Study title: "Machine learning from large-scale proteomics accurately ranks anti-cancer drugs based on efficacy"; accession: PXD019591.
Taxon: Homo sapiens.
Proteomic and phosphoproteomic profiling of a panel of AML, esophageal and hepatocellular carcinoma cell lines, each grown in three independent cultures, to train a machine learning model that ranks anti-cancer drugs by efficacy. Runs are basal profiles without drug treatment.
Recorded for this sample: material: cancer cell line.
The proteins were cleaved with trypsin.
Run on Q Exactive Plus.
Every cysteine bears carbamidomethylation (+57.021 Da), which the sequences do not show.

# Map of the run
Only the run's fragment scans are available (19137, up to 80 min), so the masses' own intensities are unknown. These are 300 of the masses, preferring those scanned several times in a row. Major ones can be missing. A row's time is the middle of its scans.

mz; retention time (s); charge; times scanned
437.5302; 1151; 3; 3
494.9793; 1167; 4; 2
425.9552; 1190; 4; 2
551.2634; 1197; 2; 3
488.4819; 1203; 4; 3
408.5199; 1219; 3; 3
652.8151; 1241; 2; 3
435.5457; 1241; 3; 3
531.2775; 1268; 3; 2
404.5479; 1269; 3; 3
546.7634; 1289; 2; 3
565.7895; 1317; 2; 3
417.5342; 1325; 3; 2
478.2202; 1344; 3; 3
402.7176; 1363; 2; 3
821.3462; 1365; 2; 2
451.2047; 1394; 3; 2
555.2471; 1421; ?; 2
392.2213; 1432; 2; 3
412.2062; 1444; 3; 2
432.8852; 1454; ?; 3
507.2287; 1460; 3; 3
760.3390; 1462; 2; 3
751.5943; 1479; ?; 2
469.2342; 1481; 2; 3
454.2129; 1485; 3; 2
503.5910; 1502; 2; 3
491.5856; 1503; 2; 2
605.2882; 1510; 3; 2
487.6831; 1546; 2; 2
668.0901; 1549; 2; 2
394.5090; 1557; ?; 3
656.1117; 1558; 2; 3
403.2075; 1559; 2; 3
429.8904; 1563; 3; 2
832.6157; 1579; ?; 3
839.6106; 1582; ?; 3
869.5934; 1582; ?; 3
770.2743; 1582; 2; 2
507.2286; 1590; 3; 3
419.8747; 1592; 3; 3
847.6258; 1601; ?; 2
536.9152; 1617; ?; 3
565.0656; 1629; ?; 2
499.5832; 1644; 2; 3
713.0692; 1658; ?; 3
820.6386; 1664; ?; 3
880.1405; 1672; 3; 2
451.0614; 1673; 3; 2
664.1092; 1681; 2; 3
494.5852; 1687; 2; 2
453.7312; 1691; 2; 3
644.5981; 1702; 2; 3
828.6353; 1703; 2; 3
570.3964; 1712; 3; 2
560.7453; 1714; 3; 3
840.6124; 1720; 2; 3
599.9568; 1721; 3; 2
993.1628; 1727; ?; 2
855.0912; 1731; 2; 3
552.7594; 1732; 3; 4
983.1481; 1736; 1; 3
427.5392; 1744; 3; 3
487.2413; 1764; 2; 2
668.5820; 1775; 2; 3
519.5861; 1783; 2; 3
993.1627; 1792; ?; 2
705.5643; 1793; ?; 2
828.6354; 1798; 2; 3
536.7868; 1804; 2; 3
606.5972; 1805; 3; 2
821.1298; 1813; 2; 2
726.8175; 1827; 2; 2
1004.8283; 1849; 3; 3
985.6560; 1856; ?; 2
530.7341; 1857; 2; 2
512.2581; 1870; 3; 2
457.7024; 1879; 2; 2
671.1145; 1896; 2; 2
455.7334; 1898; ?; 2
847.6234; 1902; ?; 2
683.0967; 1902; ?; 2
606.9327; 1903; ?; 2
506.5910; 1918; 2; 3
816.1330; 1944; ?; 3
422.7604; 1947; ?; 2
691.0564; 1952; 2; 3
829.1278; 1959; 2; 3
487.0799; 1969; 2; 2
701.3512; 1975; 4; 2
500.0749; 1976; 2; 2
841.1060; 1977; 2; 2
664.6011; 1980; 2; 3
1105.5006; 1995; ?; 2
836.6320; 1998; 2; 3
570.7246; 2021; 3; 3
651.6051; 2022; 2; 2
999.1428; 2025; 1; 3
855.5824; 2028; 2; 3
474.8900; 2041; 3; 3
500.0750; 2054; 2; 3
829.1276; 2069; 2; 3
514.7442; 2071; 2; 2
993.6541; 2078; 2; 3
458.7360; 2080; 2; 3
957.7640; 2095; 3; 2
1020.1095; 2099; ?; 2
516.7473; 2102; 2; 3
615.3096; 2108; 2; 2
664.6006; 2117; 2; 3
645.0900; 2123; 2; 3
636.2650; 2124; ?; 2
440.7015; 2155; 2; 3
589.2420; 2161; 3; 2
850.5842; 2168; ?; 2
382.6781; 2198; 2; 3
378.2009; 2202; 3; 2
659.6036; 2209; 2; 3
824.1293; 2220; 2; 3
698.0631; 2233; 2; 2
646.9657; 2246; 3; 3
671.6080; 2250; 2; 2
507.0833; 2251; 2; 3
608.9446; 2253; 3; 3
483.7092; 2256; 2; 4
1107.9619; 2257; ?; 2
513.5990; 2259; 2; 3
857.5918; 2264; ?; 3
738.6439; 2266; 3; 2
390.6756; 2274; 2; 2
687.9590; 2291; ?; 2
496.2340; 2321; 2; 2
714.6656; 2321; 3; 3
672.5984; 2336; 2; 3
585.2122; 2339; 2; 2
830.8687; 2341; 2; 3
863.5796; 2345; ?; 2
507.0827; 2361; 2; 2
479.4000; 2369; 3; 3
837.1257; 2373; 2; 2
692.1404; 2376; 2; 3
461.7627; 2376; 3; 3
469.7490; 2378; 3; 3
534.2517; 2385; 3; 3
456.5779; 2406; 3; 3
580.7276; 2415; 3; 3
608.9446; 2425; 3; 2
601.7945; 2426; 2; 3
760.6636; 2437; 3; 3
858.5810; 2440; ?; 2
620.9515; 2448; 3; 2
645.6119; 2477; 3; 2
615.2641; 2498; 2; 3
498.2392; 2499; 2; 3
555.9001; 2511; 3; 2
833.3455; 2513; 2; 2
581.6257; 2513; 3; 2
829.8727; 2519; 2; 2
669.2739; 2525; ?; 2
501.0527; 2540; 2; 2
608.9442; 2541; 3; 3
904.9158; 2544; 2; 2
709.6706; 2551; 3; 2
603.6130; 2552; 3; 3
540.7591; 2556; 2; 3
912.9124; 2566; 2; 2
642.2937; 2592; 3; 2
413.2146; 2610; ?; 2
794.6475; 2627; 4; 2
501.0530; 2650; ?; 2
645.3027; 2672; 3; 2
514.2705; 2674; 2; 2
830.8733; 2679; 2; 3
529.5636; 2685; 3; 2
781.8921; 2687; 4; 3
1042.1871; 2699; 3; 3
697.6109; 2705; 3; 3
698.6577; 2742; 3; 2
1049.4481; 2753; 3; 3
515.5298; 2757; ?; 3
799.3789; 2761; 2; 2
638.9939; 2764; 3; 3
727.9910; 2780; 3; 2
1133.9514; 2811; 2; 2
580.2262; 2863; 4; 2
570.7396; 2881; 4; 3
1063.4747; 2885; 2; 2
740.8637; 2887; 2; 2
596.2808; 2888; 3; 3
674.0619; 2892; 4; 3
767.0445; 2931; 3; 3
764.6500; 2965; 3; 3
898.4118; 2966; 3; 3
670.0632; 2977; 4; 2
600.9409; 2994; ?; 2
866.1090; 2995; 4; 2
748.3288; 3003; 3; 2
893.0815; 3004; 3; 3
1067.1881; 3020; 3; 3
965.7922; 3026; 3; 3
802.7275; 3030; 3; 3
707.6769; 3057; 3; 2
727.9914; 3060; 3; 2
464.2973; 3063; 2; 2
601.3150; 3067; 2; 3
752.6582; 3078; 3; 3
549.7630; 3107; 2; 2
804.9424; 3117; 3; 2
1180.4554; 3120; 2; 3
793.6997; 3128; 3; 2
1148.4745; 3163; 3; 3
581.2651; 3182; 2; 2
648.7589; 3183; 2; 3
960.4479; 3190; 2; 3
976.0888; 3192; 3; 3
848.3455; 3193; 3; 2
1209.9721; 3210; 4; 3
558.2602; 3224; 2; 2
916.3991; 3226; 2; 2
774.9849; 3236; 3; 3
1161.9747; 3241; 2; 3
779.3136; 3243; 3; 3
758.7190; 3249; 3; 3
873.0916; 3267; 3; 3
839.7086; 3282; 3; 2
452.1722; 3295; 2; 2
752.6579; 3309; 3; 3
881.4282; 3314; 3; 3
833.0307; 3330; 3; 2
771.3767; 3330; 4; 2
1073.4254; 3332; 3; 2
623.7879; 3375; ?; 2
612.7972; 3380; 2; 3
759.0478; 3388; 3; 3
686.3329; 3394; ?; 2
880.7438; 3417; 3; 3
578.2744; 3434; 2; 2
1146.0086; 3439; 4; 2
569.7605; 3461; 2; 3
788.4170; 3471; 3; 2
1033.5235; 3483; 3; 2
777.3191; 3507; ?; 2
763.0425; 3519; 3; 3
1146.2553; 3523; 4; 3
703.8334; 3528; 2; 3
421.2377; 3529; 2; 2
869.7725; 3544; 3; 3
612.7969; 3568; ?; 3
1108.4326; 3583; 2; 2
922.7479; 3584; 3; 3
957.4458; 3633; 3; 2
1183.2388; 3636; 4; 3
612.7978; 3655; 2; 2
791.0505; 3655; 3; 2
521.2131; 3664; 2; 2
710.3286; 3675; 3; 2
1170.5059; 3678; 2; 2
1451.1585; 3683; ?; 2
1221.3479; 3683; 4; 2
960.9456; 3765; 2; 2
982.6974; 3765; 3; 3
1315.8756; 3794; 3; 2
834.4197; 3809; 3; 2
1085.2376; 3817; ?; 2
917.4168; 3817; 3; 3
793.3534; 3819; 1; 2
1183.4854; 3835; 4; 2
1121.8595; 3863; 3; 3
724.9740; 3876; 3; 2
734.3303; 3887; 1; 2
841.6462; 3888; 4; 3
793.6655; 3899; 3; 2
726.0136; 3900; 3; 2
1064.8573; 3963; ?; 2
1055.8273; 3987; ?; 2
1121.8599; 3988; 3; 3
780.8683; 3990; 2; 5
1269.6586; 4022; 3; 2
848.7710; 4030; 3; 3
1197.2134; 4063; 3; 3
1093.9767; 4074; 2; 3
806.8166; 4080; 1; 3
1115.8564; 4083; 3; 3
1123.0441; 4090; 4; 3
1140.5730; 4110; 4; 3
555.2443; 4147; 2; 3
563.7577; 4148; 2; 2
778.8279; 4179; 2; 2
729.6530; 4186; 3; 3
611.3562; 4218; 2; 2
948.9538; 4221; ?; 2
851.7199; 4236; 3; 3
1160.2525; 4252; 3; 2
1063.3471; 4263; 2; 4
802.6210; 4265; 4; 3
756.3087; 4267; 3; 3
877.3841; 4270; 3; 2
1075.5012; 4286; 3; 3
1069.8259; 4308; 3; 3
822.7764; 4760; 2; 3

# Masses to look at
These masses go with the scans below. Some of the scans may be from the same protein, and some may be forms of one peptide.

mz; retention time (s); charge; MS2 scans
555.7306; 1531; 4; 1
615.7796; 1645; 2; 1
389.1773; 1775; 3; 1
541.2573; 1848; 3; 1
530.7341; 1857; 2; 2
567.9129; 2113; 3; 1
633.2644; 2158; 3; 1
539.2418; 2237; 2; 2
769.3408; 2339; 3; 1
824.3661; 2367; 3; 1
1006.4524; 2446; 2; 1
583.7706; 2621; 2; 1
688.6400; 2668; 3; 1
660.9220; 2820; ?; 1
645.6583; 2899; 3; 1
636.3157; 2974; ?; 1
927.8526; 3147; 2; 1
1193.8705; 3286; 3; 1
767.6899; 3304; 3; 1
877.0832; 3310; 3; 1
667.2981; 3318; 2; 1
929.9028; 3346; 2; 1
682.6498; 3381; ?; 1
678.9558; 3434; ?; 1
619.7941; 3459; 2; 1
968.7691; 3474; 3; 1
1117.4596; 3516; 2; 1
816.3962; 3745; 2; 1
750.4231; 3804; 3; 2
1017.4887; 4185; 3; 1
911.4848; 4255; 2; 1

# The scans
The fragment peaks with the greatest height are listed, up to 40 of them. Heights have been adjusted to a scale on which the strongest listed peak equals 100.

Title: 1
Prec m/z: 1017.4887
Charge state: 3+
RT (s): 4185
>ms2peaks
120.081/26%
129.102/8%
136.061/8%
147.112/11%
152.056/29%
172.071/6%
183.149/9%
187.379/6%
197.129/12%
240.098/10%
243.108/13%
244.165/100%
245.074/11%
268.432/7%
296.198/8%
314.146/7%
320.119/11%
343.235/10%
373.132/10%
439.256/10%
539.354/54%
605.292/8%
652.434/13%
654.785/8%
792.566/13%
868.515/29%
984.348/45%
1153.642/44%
Identified fragments:
mz,ion
147.112,y(1)
244.165,y(2)
343.235,y(3)
539.354,y(5)
652.434,y(6)
868.515,y(8)
1153.642,y(11)
172.071,b(2)
243.108,b(3)
314.146,b(4)
984.348,b(10)
129.102,y(1)-H2O
197.129,PV internal
245.074,DE internal
296.198,PVV internal
373.132,DEQ internal
439.256,DPLL internal
120.081,Imm-F
Call: NGAAGPHS[Phospho]PDPLLDEQAFGDLTDLPVVPK, good
From: Cdc42 effector protein 4 (CDC42EP4, Q9H3Q1)

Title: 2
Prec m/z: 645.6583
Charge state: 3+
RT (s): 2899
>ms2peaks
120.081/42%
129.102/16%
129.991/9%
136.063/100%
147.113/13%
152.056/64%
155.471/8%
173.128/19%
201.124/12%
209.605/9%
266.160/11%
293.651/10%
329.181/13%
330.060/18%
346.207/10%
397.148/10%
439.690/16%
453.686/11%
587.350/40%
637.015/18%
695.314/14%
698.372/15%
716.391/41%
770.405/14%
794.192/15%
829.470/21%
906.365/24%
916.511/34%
Identified fragments:
mz,ion
147.113,y(1)
346.207,y(3)
587.350,y(5)
716.391,y(6)
829.470,y(7)
916.511,y(8)
266.160,b(2)
397.148,b(7)++
906.365,b(8)
453.686,b(8)++
129.102,y(1)-H2O
201.124,y(2)-NH3
329.181,y(3)-NH3
698.372,y(6)-H2O
695.314,b(7)-H3PO4
Call: KHS[Phospho]STGDLLSLELQQAK, tentative; else KHSS[Phospho]TGDLLSLELQQAK, speculative; else KHSST[Phospho]GDLLSLELQQAK, speculative
From: Roquin-2 (RC3H2, Q9HBD1)

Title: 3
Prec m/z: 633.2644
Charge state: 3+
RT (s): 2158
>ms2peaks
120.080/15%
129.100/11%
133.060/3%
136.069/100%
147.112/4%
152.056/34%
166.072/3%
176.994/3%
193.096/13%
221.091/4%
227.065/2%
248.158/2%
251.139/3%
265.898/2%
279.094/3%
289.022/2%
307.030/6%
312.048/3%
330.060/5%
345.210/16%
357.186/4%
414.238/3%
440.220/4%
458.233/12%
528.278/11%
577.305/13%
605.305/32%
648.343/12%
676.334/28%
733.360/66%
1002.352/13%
Identified fragments:
mz,ion
147.112,y(1)
248.158,y(2)
345.210,y(3)
1002.352,y(8)
357.186,b(3)
458.233,b(4)
605.305,b(5)
676.334,b(6)
733.360,b(7)
129.100,y(1)-H2O
414.238,y(4)-H3PO4
528.278,y(5)-H3PO4
440.220,b(4)-H2O
577.305,a(5)
648.343,a(6)
193.096,GY-CO internal
221.091,GY internal
279.094,YD internal
120.080,Imm-F
Call: RAETFAGYDCTNS[Phospho]PTK, good
From: Rho guanine nucleotide exchange factor 18 (ARHGEF18, Q6ZSZ5)

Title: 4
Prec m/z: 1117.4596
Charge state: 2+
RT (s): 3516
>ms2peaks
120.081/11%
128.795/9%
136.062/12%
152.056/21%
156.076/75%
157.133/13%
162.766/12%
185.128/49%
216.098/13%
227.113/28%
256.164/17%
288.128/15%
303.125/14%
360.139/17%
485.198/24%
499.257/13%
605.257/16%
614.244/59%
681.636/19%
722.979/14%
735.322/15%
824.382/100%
Identified fragments:
mz,ion
156.076,y(1)
227.113,y(2)
485.198,y(4)
614.244,y(5)
824.382,y(7)
185.128,b(2)
256.164,b(3)
157.133,a(2)
216.098,NT internal
120.081,Imm-F
Call: ALASNTSFFSGCS[Phospho]PIEEEAH, fair; else ALASNTSFFS[Phospho]GCSPIEEEAH, speculative
From: Chromosome-associated kinesin KIF4A (KIF4A, O95239) (or a close relative)

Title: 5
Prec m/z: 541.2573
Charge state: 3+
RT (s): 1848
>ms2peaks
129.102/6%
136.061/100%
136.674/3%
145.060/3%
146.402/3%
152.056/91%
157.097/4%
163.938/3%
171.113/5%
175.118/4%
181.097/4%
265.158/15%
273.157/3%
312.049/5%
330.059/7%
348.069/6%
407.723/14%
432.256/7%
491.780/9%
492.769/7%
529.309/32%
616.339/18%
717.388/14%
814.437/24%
Identified fragments:
mz,ion
175.118,y(1)
432.256,y(4)
529.309,y(5)
265.158,y(5)++
616.339,y(6)
717.388,y(7)
814.437,y(8)
407.723,y(8)++
145.060,b(2)
273.157,b(3)
Call: SGKSPS[Phospho]PSPTSPGSLR, tentative; else SGKS[Phospho]PSPSPTSPGSLR, speculative; else SGKSPSPS[Phospho]PTSPGSLR, speculative
From: Serine/threonine-protein kinase DCLK1 (DCLK1, O15075)

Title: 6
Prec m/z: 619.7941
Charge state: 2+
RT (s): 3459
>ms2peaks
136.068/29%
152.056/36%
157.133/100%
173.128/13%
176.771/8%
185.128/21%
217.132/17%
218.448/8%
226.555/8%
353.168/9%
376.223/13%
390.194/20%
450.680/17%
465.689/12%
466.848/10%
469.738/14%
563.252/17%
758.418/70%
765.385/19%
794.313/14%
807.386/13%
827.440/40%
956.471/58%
Identified fragments:
mz,ion
376.223,y(3)
758.418,y(6)
185.128,b(2)
827.440,y(7)-H3PO4
956.471,y(8)-H3PO4
765.385,b(7)-H3PO4
157.133,a(2)
Call: ALES[Phospho]PERPFL, good
From: Phosphoglycerate kinase 1 (PGK1, P00558)

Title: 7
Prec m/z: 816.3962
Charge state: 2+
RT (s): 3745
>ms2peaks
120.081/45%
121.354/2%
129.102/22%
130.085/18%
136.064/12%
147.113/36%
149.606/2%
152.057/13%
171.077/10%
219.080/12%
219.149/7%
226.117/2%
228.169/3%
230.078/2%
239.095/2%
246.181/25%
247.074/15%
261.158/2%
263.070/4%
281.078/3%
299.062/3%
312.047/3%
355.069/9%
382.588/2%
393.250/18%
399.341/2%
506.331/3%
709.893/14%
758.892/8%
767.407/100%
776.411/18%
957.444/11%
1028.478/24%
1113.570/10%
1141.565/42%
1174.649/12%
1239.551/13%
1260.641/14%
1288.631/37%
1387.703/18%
Identified fragments:
mz,ion
147.113,y(1)
246.181,y(2)
393.250,y(3)
506.331,y(4)
247.074,b(2)
1239.551,b(11)
129.102,y(1)-H2O
130.085,y(1)-NH3
228.169,y(2)-H2O
1174.649,y(11)-H3PO4
709.893,y(13)-H3PO4++
957.444,b(9)-H3PO4
1028.478,b(10)-H3PO4
1141.565,b(11)-H3PO4
1288.631,b(12)-H3PO4
1387.703,b(13)-H3PO4
219.080,a(2)
767.407,prec-H3PO4++
261.158,LF internal
120.081,Imm-F
Call: DMLGSLRDS[Phospho]ALFVK, fair; else DMLGS[Phospho]LRDSALFVK, speculative
From: Cdc42 effector protein 4 (CDC42EP4, Q9H3Q1)

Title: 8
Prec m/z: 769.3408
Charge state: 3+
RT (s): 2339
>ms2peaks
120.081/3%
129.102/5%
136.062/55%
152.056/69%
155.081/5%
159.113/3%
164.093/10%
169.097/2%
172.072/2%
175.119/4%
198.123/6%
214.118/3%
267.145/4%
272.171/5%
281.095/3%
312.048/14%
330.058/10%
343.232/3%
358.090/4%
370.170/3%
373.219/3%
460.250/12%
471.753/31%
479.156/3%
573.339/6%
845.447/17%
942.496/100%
Identified fragments:
mz,ion
175.119,y(1)
272.171,y(2)
373.219,y(3)
460.250,y(4)
573.339,y(5)
845.447,y(8)
942.496,y(9)
471.753,y(9)++
198.123,b(2)-H3PO4
155.081,PG internal
169.097,PA internal
172.072,NG internal
214.118,VN internal
370.170,NGTP internal
Call: S[Phospho]KS[Phospho]PASTSSVNGTPGSQLSTPR, speculative; else S[Phospho]KSPASTSSVNGT[Phospho]PGSQLSTPR, speculative; else S[Phospho]KSPASTSS[Phospho]VNGTPGSQLSTPR, speculative; else SKS[Phospho]PASTSSVNGT[Phospho]PGSQLSTPR, speculative
From: Serine/threonine-protein kinase DCLK1 (DCLK1, O15075), if the peptide is right

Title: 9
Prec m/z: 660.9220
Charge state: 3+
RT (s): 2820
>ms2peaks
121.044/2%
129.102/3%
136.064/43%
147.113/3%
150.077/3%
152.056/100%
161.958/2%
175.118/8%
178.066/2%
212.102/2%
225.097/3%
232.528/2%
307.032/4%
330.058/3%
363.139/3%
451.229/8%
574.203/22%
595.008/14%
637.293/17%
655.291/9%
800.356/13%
Identified fragments:
mz,ion
175.118,y(1)
451.229,y(3)
637.293,y(5)
800.356,y(6)
655.291,y(11)++
225.097,b(2)
574.203,b(5)-H3PO4
Call: SHS[Phospho]S[Phospho]LPPNNSYADFER, fair; else S[Phospho]HSS[Phospho]LPPNNSYADFER, speculative; else S[Phospho]HS[Phospho]SLPPNNSYADFER, speculative
From: Death-associated protein kinase 3 (DAPK3, O43293)

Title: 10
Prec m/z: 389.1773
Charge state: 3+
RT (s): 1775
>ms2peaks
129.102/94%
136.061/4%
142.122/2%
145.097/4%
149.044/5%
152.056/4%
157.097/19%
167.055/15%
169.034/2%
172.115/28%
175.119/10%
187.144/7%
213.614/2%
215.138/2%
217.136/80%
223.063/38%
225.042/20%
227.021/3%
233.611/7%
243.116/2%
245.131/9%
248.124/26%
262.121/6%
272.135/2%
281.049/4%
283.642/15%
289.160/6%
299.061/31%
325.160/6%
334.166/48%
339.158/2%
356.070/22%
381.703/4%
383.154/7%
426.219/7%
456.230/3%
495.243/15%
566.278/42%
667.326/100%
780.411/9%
Identified fragments:
mz,ion
175.119,y(1)
289.160,y(2)
426.219,y(3)
213.614,y(3)++
383.154,y(6)++
157.097,b(2)
272.135,y(2)-NH3
495.243,y(4)-H3PO4
248.124,y(4)-H3PO4++
566.278,y(5)-H3PO4
283.642,y(5)-H3PO4++
667.326,y(6)-H3PO4
334.166,y(6)-H3PO4++
780.411,y(7)-H3PO4
456.230,y(8)-H3PO4++
129.102,a(2)
187.144,IT-CO internal
215.138,IT internal
217.136,MI-CO internal
245.131,MI internal
Call: GVMITAS[Phospho]HNR, firm
From: Glucose 1,6-bisphosphate synthase (PGM2L1, Q6PCE3)

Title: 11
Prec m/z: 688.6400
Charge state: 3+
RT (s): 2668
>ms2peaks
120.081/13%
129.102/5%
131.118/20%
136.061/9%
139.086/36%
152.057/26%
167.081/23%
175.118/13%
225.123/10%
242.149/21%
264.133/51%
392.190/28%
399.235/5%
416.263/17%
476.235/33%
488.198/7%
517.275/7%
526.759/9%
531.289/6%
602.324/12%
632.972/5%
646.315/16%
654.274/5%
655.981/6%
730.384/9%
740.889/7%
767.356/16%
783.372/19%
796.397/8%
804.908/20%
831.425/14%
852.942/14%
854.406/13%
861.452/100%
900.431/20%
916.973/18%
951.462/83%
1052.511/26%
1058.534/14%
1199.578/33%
Identified fragments:
mz,ion
175.118,y(1)
517.275,y(4)
646.315,y(5)
783.372,y(6)
392.190,y(6)++
854.406,y(7)
951.462,y(8)
476.235,y(8)++
1052.511,y(9)
526.759,y(9)++
1199.578,y(10)
900.431,y(16)++
632.972,y(17)+++
167.081,b(2)-H3PO4
264.133,b(3)-H3PO4
654.274,b(7)-H3PO4
767.356,b(8)-H3PO4
655.981,prec-H3PO4+++
488.198,PSSSE internal
120.081,Imm-F
Call: S[Phospho]PPSSSEIFTPAHEENVR, firm
From: Mapk-regulated corepressor-interacting protein 1 (MCRIP1, C9JLW8)

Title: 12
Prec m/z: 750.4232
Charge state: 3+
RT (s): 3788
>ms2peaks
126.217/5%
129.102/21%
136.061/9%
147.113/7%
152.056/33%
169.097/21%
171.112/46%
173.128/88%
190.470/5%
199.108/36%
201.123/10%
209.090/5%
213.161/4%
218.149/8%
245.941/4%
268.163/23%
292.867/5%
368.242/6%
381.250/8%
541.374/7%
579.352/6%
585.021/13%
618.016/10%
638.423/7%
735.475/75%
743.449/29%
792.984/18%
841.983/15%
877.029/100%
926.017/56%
Identified fragments:
mz,ion
147.113,y(1)
218.149,y(2)
541.374,y(5)
638.423,y(6)
735.475,y(7)
368.242,y(7)++
841.983,y(15)++
926.017,y(17)++
201.123,b(2)
129.102,y(1)-H2O
743.449,y(14)-H3PO4++
792.984,y(15)-H3PO4++
877.029,y(17)-H3PO4++
173.128,a(2)
169.097,PA internal
171.112,AV internal
199.108,PT internal
213.161,VL internal
268.163,PAV internal
381.250,PAVL internal
579.352,PTPAVL internal
Call: SLPTPAVLLS[Phospho]PTKEPPPLLAK, fair; else SLPTPAVLLSPT[Phospho]KEPPPLLAK, speculative
From: Palladin (PALLD, Q8WX93)

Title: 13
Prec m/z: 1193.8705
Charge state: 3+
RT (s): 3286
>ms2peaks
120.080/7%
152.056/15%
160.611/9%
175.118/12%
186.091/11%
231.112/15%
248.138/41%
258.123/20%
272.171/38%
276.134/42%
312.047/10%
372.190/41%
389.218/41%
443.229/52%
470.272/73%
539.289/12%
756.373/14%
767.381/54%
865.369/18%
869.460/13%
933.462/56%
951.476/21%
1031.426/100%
Identified fragments:
mz,ion
175.118,y(1)
272.171,y(2)
470.272,y(4)
865.369,y(7)
276.134,b(2)
389.218,b(3)
539.289,y(5)-H3PO4
767.381,y(7)-H3PO4
258.123,b(2)-H2O
372.190,b(3)-NH3
443.229,b(4)-NH3
756.373,b(7)-NH3
248.138,a(2)
120.080,Imm-F
Call: QFIAAQNLGPASGHGTPASSPSSSSLPS[Phospho]PMS[Phospho]PTPR, speculative; else QFIAAQNLGPASGHGTPASS[Phospho]PSSSSLPSPMS[Phospho]PTPR, speculative; else QFIAAQNLGPASGHGTPASSPSSSS[Phospho]LPSPMS[Phospho]PTPR, speculative; else QFIAAQNLGPASGHGT[Phospho]PASSPSSSSLPSPMS[Phospho]PTPR, speculative
From: Palladin (PALLD, Q8WX93), if the peptide is right

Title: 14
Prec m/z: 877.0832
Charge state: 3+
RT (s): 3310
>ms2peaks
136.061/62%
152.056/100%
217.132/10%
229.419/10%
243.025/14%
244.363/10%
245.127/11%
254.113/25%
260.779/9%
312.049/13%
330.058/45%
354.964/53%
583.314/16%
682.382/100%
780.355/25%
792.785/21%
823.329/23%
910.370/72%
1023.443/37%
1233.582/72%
Identified fragments:
mz,ion
823.329,y(7)
910.370,y(8)
1023.443,y(9)
1233.582,y(11)
780.355,b(8)
245.127,y(2)-NH3
583.314,b(7)-H3PO4
682.382,b(8)-H3PO4
Call: KGVS[Phospho]ASAVPFTPSSPLLSCSQEGSR, tentative; else KGVSAS[Phospho]AVPFTPSSPLLSCSQEGSR, tentative
From: ARF GTPase-activating protein GIT1 (GIT1, Q9Y2X7)

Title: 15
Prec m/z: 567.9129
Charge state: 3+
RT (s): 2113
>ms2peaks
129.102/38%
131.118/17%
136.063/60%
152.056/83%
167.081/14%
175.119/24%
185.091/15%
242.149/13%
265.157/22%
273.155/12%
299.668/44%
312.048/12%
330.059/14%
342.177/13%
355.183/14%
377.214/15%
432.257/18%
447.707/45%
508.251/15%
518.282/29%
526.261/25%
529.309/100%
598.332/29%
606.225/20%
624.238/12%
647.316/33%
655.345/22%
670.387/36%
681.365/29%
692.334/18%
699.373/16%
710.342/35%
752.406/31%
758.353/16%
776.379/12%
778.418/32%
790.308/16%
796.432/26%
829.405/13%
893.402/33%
Identified fragments:
mz,ion
175.119,y(1)
432.257,y(4)
529.309,y(5)
265.157,y(5)++
447.707,y(8)++
273.155,b(3)
624.238,b(6)
598.332,y(6)-H3PO4
299.668,y(6)-H3PO4++
699.373,y(7)-H3PO4
796.432,y(8)-H3PO4
342.177,b(4)-H3PO4
526.261,b(6)-H3PO4
606.225,b(6)-H2O
710.342,b(8)-H3PO4
790.308,b(8)-H2O
167.081,PS-H2O internal
185.091,PS internal
Call: SGKS[Phospho]PSPSPTS[Phospho]PGSLR, fair; else SGKSPS[Phospho]PSPTS[Phospho]PGSLR, speculative; else S[Phospho]GKSPSPSPTS[Phospho]PGSLR, speculative
From: Serine/threonine-protein kinase DCLK1 (DCLK1, O15075)

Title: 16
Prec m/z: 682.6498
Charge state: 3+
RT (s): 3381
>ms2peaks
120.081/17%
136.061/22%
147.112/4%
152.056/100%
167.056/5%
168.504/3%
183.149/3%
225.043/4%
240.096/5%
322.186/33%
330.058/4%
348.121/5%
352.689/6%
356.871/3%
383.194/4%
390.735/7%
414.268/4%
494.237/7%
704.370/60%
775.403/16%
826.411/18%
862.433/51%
Identified fragments:
mz,ion
322.186,y(2)
494.237,y(4)
704.370,y(6)
352.689,y(6)++
775.403,y(7)
862.433,y(8)
826.411,b(8)-H3PO4
348.121,AEM[Oxidation] internal
383.194,PLGD internal
120.081,Imm-F
Call: SRADLT[Phospho]AEM[Oxidation]ISAPLGDFR, tentative; else S[Phospho]RADLTAEM[Oxidation]ISAPLGDFR, speculative
From: Cdc42 effector protein 4 (CDC42EP4, Q9H3Q1)

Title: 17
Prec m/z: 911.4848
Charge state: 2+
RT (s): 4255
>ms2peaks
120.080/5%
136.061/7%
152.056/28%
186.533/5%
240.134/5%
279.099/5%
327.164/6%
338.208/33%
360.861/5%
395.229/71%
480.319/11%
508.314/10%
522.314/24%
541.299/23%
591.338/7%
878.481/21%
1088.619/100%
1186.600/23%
Identified fragments:
mz,ion
522.314,y(4)
1186.600,y(10)
338.208,b(3)
395.229,b(4)
508.314,b(5)
591.338,y(5)-H3PO4
878.481,y(8)-H3PO4
1088.619,y(10)-H3PO4
480.319,a(5)
Call: [Gln->pyro-Glu]-QLLGLQPISTVS[Phospho]PLHR, good
From: Protein mono-ADP-ribosyltransferase PARP4 (PARP4, Q9UKK3)

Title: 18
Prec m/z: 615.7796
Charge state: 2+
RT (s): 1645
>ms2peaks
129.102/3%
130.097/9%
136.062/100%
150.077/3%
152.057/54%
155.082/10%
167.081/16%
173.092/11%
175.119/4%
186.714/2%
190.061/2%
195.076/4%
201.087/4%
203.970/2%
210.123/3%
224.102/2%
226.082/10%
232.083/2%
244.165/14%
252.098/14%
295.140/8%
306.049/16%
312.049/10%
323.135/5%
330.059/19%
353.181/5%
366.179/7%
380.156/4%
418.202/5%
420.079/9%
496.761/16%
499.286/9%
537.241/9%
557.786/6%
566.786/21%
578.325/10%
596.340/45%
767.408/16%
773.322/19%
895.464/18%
Identified fragments:
mz,ion
244.165,y(2)
499.286,y(5)
596.340,y(6)
767.408,y(8)
895.464,y(10)
496.761,y(11)++
129.102,y(1)-H2O
578.325,y(6)-H2O
295.140,b(4)-H3PO4
366.179,b(5)-H3PO4
537.241,b(7)-H3PO4
566.786,prec-H3PO4++
353.181,PPGT internal
Call: AS[Phospho]PGAGNPPGTPK, firm
From: Zinc finger protein 608 (ZNF608, Q9ULD9)

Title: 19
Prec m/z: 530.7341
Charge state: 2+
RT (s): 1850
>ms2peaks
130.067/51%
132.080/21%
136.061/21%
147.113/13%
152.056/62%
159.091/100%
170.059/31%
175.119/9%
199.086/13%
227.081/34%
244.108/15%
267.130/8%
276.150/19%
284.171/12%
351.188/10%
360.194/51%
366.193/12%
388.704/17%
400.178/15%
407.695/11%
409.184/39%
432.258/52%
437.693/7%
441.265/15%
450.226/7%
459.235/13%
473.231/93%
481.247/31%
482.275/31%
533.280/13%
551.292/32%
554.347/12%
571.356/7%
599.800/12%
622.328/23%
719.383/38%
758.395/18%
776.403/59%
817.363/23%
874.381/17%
Identified fragments:
mz,ion
147.113,y(1)
284.171,y(2)
482.275,y(4)
817.363,y(7)
409.184,y(7)++
874.381,y(8)
437.693,y(8)++
244.108,b(2)
551.292,y(5)-H3PO4
276.150,y(5)-H3PO4++
622.328,y(6)-H3PO4
719.383,y(7)-H3PO4
360.194,y(7)-H3PO4++
400.178,y(7)-H2O++
776.403,y(8)-H3PO4
388.704,y(8)-H3PO4++
159.091,Imm-W
Call: WGPAS[Phospho]PTHK, firm
From: Epidermal growth factor receptor kinase substrate 8-like protein 2 (EPS8L2, Q9H6S3)

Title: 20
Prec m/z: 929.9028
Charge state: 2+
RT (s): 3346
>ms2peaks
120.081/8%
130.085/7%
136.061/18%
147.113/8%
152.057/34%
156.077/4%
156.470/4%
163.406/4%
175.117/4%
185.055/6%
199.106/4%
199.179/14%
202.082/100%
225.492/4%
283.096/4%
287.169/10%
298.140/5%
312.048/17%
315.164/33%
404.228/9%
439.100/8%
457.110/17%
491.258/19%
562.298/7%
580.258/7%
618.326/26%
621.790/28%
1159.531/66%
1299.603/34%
Identified fragments:
mz,ion
147.113,y(1)
404.228,y(3)
491.258,y(4)
562.298,y(5)
1159.531,y(10)
202.082,b(2)
315.164,b(3)
130.085,y(1)-NH3
621.790,y(11)-H3PO4++
1299.603,y(12)-H3PO4
185.055,b(2)-NH3
298.140,b(3)-NH3
287.169,a(3)
120.081,Imm-F
Call: SNIFGT[Phospho]PEENQASWAK, firm
From: Jupiter microtubule associated homolog 1 (JPT1, Q9UK76)

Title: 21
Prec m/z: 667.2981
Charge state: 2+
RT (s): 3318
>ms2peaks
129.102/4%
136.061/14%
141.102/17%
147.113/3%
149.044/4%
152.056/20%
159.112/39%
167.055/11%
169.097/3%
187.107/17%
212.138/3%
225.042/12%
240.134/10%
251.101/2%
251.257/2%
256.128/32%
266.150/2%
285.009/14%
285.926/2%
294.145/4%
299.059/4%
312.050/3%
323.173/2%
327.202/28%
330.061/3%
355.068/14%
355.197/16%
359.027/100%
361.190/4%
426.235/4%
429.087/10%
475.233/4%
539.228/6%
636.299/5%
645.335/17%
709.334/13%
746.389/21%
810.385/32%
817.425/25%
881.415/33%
Identified fragments:
mz,ion
147.113,y(1)
294.145,y(2)
539.228,y(4)
709.334,y(6)
810.385,y(7)
881.415,y(8)
187.107,b(2)
129.102,y(1)-H2O
361.190,y(3)-CH4SO
475.233,y(4)-CH4SO
645.335,y(6)-CH4SO
817.425,y(8)-CH4SO
169.097,b(2)-H2O
256.128,b(3)-H3PO4
355.197,b(4)-H3PO4
426.235,b(5)-H3PO4
159.112,a(2)
Call: SVS[Phospho]VATGLNMM[Oxidation]K, good; else S[Phospho]VSVATGLNMM[Oxidation]K, speculative; else SVS[Phospho]VATGLNM[Oxidation]MK, speculative
From: BAR/IMD domain-containing adapter protein 2-like 1 (BAIAP2L1, Q9UHR4)

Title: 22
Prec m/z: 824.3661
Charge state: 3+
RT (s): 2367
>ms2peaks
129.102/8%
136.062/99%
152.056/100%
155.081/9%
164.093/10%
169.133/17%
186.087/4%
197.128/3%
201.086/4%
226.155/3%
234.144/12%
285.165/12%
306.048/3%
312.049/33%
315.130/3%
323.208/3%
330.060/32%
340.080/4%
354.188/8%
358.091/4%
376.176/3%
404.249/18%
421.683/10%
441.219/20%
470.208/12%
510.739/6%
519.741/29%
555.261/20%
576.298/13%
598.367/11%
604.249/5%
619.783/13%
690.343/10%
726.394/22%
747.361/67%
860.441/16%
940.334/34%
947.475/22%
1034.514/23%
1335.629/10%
Identified fragments:
mz,ion
234.144,y(2)
404.249,y(4)
576.298,y(6)
690.343,y(7)
747.361,y(8)
860.441,y(9)
947.475,y(10)
1034.514,y(11)
1335.629,y(14)
285.165,b(2)
940.334,b(8)
604.249,b(11)++
129.102,y(1)-H2O
354.188,b(3)-H2O
441.219,b(4)-H3PO4
421.683,b(8)-H3PO4++
470.208,b(9)-H3PO4++
519.741,b(10)-H3PO4++
555.261,b(11)-H3PO4++
619.783,b(12)-H3PO4++
155.081,GP internal
169.133,PV-CO internal
197.128,PV internal
201.086,AE internal
Call: RQSS[Phospho]PSCGPVAETSSIGNGDGISK, tentative; else RQS[Phospho]SPSCGPVAETSSIGNGDGISK, speculative; else RQSSPS[Phospho]CGPVAETSSIGNGDGISK, speculative
From: Mitogen-activated protein kinase kinase kinase kinase 5 (MAP4K5, Q9Y4K4)

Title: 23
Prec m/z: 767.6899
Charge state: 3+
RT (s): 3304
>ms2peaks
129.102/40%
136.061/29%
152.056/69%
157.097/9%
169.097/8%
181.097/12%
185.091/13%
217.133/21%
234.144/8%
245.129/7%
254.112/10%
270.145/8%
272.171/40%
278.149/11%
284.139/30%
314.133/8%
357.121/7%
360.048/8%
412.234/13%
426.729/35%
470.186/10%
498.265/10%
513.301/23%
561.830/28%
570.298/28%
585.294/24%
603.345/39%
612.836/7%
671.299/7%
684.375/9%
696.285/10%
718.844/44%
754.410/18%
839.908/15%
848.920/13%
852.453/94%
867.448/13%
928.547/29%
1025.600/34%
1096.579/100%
Identified fragments:
mz,ion
272.171,y(2)
498.265,y(4)
585.294,y(5)
684.375,y(6)
852.453,y(8)
426.729,y(8)++
1096.579,y(10)
612.836,y(11)++
754.410,y(13)++
867.448,y(15)++
185.091,b(2)
254.112,b(3)-H2O
470.186,b(5)-H3PO4
696.285,b(7)-H3PO4
157.097,a(2)
169.097,PA internal
217.133,PF-CO internal
245.129,PF internal
284.139,PW internal
314.133,PSE internal
412.234,PWK internal
Call: SPSES[Phospho]PEPWKPFPAVSPEPR, fair; else SPS[Phospho]ESPEPWKPFPAVSPEPR, speculative; else S[Phospho]PSESPEPWKPFPAVSPEPR, speculative
From: Chromosome alignment-maintaining phosphoprotein 1 (CHAMP1, Q96JM3)

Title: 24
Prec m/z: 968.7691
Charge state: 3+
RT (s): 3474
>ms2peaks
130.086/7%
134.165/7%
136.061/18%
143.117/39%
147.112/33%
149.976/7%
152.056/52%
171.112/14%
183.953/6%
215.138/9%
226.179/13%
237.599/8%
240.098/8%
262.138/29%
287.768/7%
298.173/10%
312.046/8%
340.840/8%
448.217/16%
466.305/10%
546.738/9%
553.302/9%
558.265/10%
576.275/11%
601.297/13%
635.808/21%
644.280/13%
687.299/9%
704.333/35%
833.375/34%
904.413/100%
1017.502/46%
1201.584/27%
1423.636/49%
Identified fragments:
mz,ion
147.112,y(1)
262.138,y(2)
448.217,y(3)
576.275,y(4)
704.333,y(5)
833.375,y(6)
904.413,y(7)
1017.502,y(8)
1201.584,y(10)
601.297,y(10)++
171.112,b(2)
1423.636,b(13)
130.086,y(1)-NH3
558.265,y(4)-H2O
635.808,y(11)-H3PO4++
466.305,b(5)-H2O
143.117,a(2)
215.138,LT internal
298.173,PSL internal
Call: GILTVAEHDDQEDIS[Phospho]PSLAEQQWDK, firm
From: Glycerol-3-phosphate acyltransferase 1, mitochondrial (GPAM, Q9HCL2)

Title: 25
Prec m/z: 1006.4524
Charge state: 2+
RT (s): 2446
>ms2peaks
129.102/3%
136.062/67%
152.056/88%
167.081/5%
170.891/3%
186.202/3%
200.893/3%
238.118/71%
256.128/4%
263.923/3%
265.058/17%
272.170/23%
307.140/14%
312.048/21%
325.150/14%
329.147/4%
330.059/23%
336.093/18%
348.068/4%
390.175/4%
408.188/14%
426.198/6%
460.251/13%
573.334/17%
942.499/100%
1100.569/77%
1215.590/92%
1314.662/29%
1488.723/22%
Identified fragments:
mz,ion
272.170,y(2)
460.251,y(4)
573.334,y(5)
942.499,y(9)
1100.569,y(11)
1215.590,y(12)
1314.662,y(13)
1488.723,y(15)
265.058,b(2)
336.093,b(3)
167.081,b(2)-H3PO4
238.118,b(3)-H3PO4
325.150,b(4)-H3PO4
426.198,b(5)-H3PO4
256.128,PAS internal
Call: S[Phospho]PASTSSVN[Deamidated]GTPGSQLSTPR, good
From: Serine/threonine-protein kinase DCLK1 (DCLK1, O15075)

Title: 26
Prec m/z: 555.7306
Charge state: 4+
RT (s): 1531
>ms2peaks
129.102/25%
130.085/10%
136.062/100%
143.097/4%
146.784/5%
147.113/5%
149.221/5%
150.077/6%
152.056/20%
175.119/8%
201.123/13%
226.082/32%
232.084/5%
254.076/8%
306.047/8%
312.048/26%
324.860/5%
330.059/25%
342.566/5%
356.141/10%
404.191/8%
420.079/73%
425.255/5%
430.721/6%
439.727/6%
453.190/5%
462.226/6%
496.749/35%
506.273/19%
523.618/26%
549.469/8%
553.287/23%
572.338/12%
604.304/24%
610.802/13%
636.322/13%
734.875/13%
Identified fragments:
mz,ion
147.113,y(1)
636.322,y(5)
439.727,y(7)++
496.749,y(8)++
553.287,y(9)++
610.802,y(10)++
356.141,b(3)
129.102,y(1)-H2O
130.085,y(1)-NH3
430.721,y(7)-H2O++
Call: MSHSSSS[Phospho]DTDINEIHTNHK, speculative; else MSHS[Phospho]SSSDTDINEIHTNHK, speculative; else MSHSSS[Phospho]SDTDINEIHTNHK, speculative; else MSHSS[Phospho]SSDTDINEIHTNHK, speculative
From: Transcriptional regulator ATRX (ATRX, P46100), if the peptide is right

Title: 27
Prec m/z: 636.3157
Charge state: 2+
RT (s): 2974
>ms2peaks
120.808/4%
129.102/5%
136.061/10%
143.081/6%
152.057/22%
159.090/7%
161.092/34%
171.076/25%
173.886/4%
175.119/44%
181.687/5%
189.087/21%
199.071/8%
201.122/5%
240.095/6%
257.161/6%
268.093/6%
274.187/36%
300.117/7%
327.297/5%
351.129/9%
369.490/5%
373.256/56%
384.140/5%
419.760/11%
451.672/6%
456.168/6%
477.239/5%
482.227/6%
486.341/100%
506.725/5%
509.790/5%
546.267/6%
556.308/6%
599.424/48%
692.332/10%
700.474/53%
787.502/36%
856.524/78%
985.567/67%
Identified fragments:
mz,ion
175.119,y(1)
274.187,y(2)
373.256,y(3)
486.341,y(4)
599.424,y(5)
700.474,y(6)
787.502,y(7)
189.087,b(2)
257.161,y(2)-NH3
856.524,y(8)-H3PO4
985.567,y(9)-H3PO4
171.076,b(2)-H2O
300.117,b(3)-H2O
161.092,a(2)
Call: TSES[Phospho]STILVVR, firm
From: Sperm protein associated with the nucleus on the X chromosome A (SPANXA1, Q9NS26) (or a close relative)

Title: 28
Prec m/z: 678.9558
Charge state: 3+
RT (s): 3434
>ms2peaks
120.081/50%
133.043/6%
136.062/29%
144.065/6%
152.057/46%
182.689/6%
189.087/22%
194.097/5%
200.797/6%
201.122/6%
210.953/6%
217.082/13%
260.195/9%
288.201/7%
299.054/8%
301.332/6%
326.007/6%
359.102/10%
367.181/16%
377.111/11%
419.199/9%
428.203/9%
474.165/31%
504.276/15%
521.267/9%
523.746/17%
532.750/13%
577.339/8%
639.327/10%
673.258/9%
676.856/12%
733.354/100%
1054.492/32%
Identified fragments:
mz,ion
260.195,y(2)
733.354,y(6)
367.181,y(6)++
1054.492,y(9)
217.082,b(2)
377.111,b(3)
359.102,b(3)-H2O
673.258,b(6)-H3PO4
189.087,a(2)
201.122,IS internal
474.165,PCTD internal
120.081,Imm-F
133.043,Imm-C(cam)
Call: DTCVQS[Phospho]PISSFPCTDLK, good
From: Beta/gamma crystallin domain-containing protein 1 (CRYBG1, Q9Y4K1)

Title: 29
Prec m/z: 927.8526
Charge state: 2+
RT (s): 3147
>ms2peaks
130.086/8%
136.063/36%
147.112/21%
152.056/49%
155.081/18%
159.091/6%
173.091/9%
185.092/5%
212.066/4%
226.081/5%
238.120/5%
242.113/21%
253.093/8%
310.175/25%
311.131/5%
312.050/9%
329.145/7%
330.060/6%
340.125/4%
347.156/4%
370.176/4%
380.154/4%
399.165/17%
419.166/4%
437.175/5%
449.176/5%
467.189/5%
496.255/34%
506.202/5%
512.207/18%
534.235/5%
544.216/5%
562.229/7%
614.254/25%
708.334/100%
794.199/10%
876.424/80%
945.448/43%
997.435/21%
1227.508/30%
Identified fragments:
mz,ion
147.112,y(1)
310.175,y(2)
496.255,y(3)
708.334,y(5)
876.424,y(7)
1227.508,y(10)
614.254,y(10)++
173.091,b(2)
347.156,b(4)
130.086,y(1)-NH3
945.448,y(8)-H3PO4
155.081,b(2)-H2O
242.113,b(3)-H2O
329.145,b(4)-H2O
185.092,PS internal
399.165,PDW internal
562.229,PDWY internal
159.091,Imm-W
Call: ATSSS[Phospho]NPSS[Phospho]PAPDWYK, fair; else ATS[Phospho]SSNPSS[Phospho]PAPDWYK, speculative; else ATSSS[Phospho]NPS[Phospho]SPAPDWYK, speculative
From: Transcriptional regulator ATRX (ATRX, P46100)

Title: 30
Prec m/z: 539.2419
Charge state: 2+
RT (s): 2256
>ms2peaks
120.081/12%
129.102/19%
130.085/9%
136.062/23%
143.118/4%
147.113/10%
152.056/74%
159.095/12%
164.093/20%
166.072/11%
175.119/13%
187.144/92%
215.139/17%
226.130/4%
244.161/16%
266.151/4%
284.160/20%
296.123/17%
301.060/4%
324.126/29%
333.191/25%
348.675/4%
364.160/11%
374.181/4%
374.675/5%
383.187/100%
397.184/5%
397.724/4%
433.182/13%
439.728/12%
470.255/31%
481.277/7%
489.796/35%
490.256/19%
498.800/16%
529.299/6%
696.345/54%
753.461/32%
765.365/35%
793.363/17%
Identified fragments:
mz,ion
147.113,y(1)
333.191,y(2)
470.255,y(3)
696.345,y(5)
348.675,y(5)++
215.139,b(2)
129.102,y(1)-H2O
130.085,y(1)-NH3
765.365,y(6)-H3PO4
383.187,y(6)-H3PO4++
439.728,y(7)-H3PO4++
284.160,b(3)-H3PO4
187.144,a(2)
490.256,prec-H3PO4++
364.160,PEH internal
Call: TLS[Phospho]PEHWK, firm
From: Chromosome alignment-maintaining phosphoprotein 1 (CHAMP1, Q96JM3)

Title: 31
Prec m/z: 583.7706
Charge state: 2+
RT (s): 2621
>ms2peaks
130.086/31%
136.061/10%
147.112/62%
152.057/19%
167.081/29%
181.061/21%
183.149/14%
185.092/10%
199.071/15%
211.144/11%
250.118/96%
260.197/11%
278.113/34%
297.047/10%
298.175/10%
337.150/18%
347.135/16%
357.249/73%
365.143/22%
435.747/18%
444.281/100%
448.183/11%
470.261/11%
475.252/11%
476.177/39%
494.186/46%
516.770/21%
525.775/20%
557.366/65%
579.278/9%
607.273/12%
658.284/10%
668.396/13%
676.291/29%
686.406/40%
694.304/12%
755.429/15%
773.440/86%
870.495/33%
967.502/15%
Identified fragments:
mz,ion
147.112,y(1)
260.197,y(2)
357.249,y(3)
444.281,y(4)
557.366,y(5)
686.406,y(6)
773.440,y(7)
870.495,y(8)
435.747,y(8)++
297.047,b(2)
130.086,y(1)-NH3
668.396,y(6)-H2O
755.429,y(7)-H2O
470.261,y(9)-H3PO4++
199.071,b(2)-H3PO4
167.081,PS-H2O internal
183.149,PI-CO internal
185.092,PS internal
211.144,PI internal
298.175,ISP internal
Call: ES[Phospho]PSEISPIK, firm
From: Wings apart-like protein homolog (WAPL, Q7Z5K2)

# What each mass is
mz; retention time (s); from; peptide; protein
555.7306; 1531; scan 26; MSHSSSS[Phospho]DTDINEIHTNHK (only a guess); ATRX, if the peptide is right
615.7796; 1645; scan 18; AS[Phospho]PGAGNPPGTPK; ZNF608
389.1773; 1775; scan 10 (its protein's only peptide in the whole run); GVMITAS[Phospho]HNR; PGM2L1 (rests on one peptide)
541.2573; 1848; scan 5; SGKSPS[Phospho]PSPTSPGSLR (site uncertain); DCLK1
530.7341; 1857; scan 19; WGPAS[Phospho]PTHK; EPS8L2
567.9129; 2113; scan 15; SGKS[Phospho]PSPSPTS[Phospho]PGSLR (site uncertain); DCLK1
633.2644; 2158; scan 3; RAETFAGYDCTNS[Phospho]PTK; ARHGEF18
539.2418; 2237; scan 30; TLS[Phospho]PEHWK; CHAMP1
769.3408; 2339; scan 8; S[Phospho]KS[Phospho]PASTSSVNGTPGSQLSTPR (only a guess); DCLK1, if the peptide is right
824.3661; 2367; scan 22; RQSS[Phospho]PSCGPVAETSSIGNGDGISK (site uncertain); MAP4K5
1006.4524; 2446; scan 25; S[Phospho]PASTSSVN[Deamidated]GTPGSQLSTPR; DCLK1
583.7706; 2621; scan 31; ES[Phospho]PSEISPIK; WAPL
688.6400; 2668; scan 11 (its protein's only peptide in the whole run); S[Phospho]PPSSSEIFTPAHEENVR; MCRIP1 (rests on one peptide)
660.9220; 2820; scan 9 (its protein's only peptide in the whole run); SHS[Phospho]S[Phospho]LPPNNSYADFER (site uncertain); DAPK3 (rests on one peptide)
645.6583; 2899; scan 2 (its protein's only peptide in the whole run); KHS[Phospho]STGDLLSLELQQAK (site uncertain); RC3H2 (rests on one peptide)
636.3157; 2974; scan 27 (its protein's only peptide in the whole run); TSES[Phospho]STILVVR; SPANXA1 (or a close relative) (rests on one peptide)
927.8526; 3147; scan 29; ATSSS[Phospho]NPSS[Phospho]PAPDWYK (site uncertain); ATRX
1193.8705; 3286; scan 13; QFIAAQNLGPASGHGTPASSPSSSSLPS[Phospho]PMS[Phospho]PTPR (only a guess); PALLD, if the peptide is right
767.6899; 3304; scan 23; SPSES[Phospho]PEPWKPFPAVSPEPR (site uncertain); CHAMP1
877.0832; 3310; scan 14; KGVS[Phospho]ASAVPFTPSSPLLSCSQEGSR (site uncertain); GIT1
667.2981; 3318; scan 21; SVS[Phospho]VATGLNMM[Oxidation]K (site uncertain); BAIAP2L1
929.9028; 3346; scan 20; SNIFGT[Phospho]PEENQASWAK; JPT1
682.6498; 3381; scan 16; SRADLT[Phospho]AEM[Oxidation]ISAPLGDFR (site uncertain); CDC42EP4
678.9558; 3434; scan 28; DTCVQS[Phospho]PISSFPCTDLK; CRYBG1
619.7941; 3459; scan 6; ALES[Phospho]PERPFL; PGK1
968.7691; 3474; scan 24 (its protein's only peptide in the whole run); GILTVAEHDDQEDIS[Phospho]PSLAEQQWDK; GPAM (rests on one peptide)
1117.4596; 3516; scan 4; ALASNTSFFSGCS[Phospho]PIEEEAH (site uncertain); KIF4A (or a close relative)
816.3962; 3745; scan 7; DMLGSLRDS[Phospho]ALFVK (site uncertain); CDC42EP4
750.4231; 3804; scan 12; SLPTPAVLLS[Phospho]PTKEPPPLLAK (site uncertain); PALLD
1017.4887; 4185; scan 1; NGAAGPHS[Phospho]PDPLLDEQAFGDLTDLPVVPK; CDC42EP4
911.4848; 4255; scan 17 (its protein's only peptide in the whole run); [Gln->pyro-Glu]-QLLGLQPISTVS[Phospho]PLHR; PARP4 (rests on one peptide)

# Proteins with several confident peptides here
- Scans 1, 7 and 16: 3 peptides of Cdc42 effector protein 4 (CDC42EP4, Q9H3Q1). These scans cover residues 18-35, 101-114 and 167-195 of its 356 residues.
- Scans 5, 15 and 25: 2 peptides of Serine/threonine-protein kinase DCLK1 (DCLK1, O15075). These scans cover residues 307-342 of its 740 residues. Scan 8 may belong here too.
- Scans 23 and 30: 2 peptides of Chromosome alignment-maintaining phosphoprotein 1 (CHAMP1, Q96JM3). These scans cover residues 282-301 and 403-410 of its 812 residues.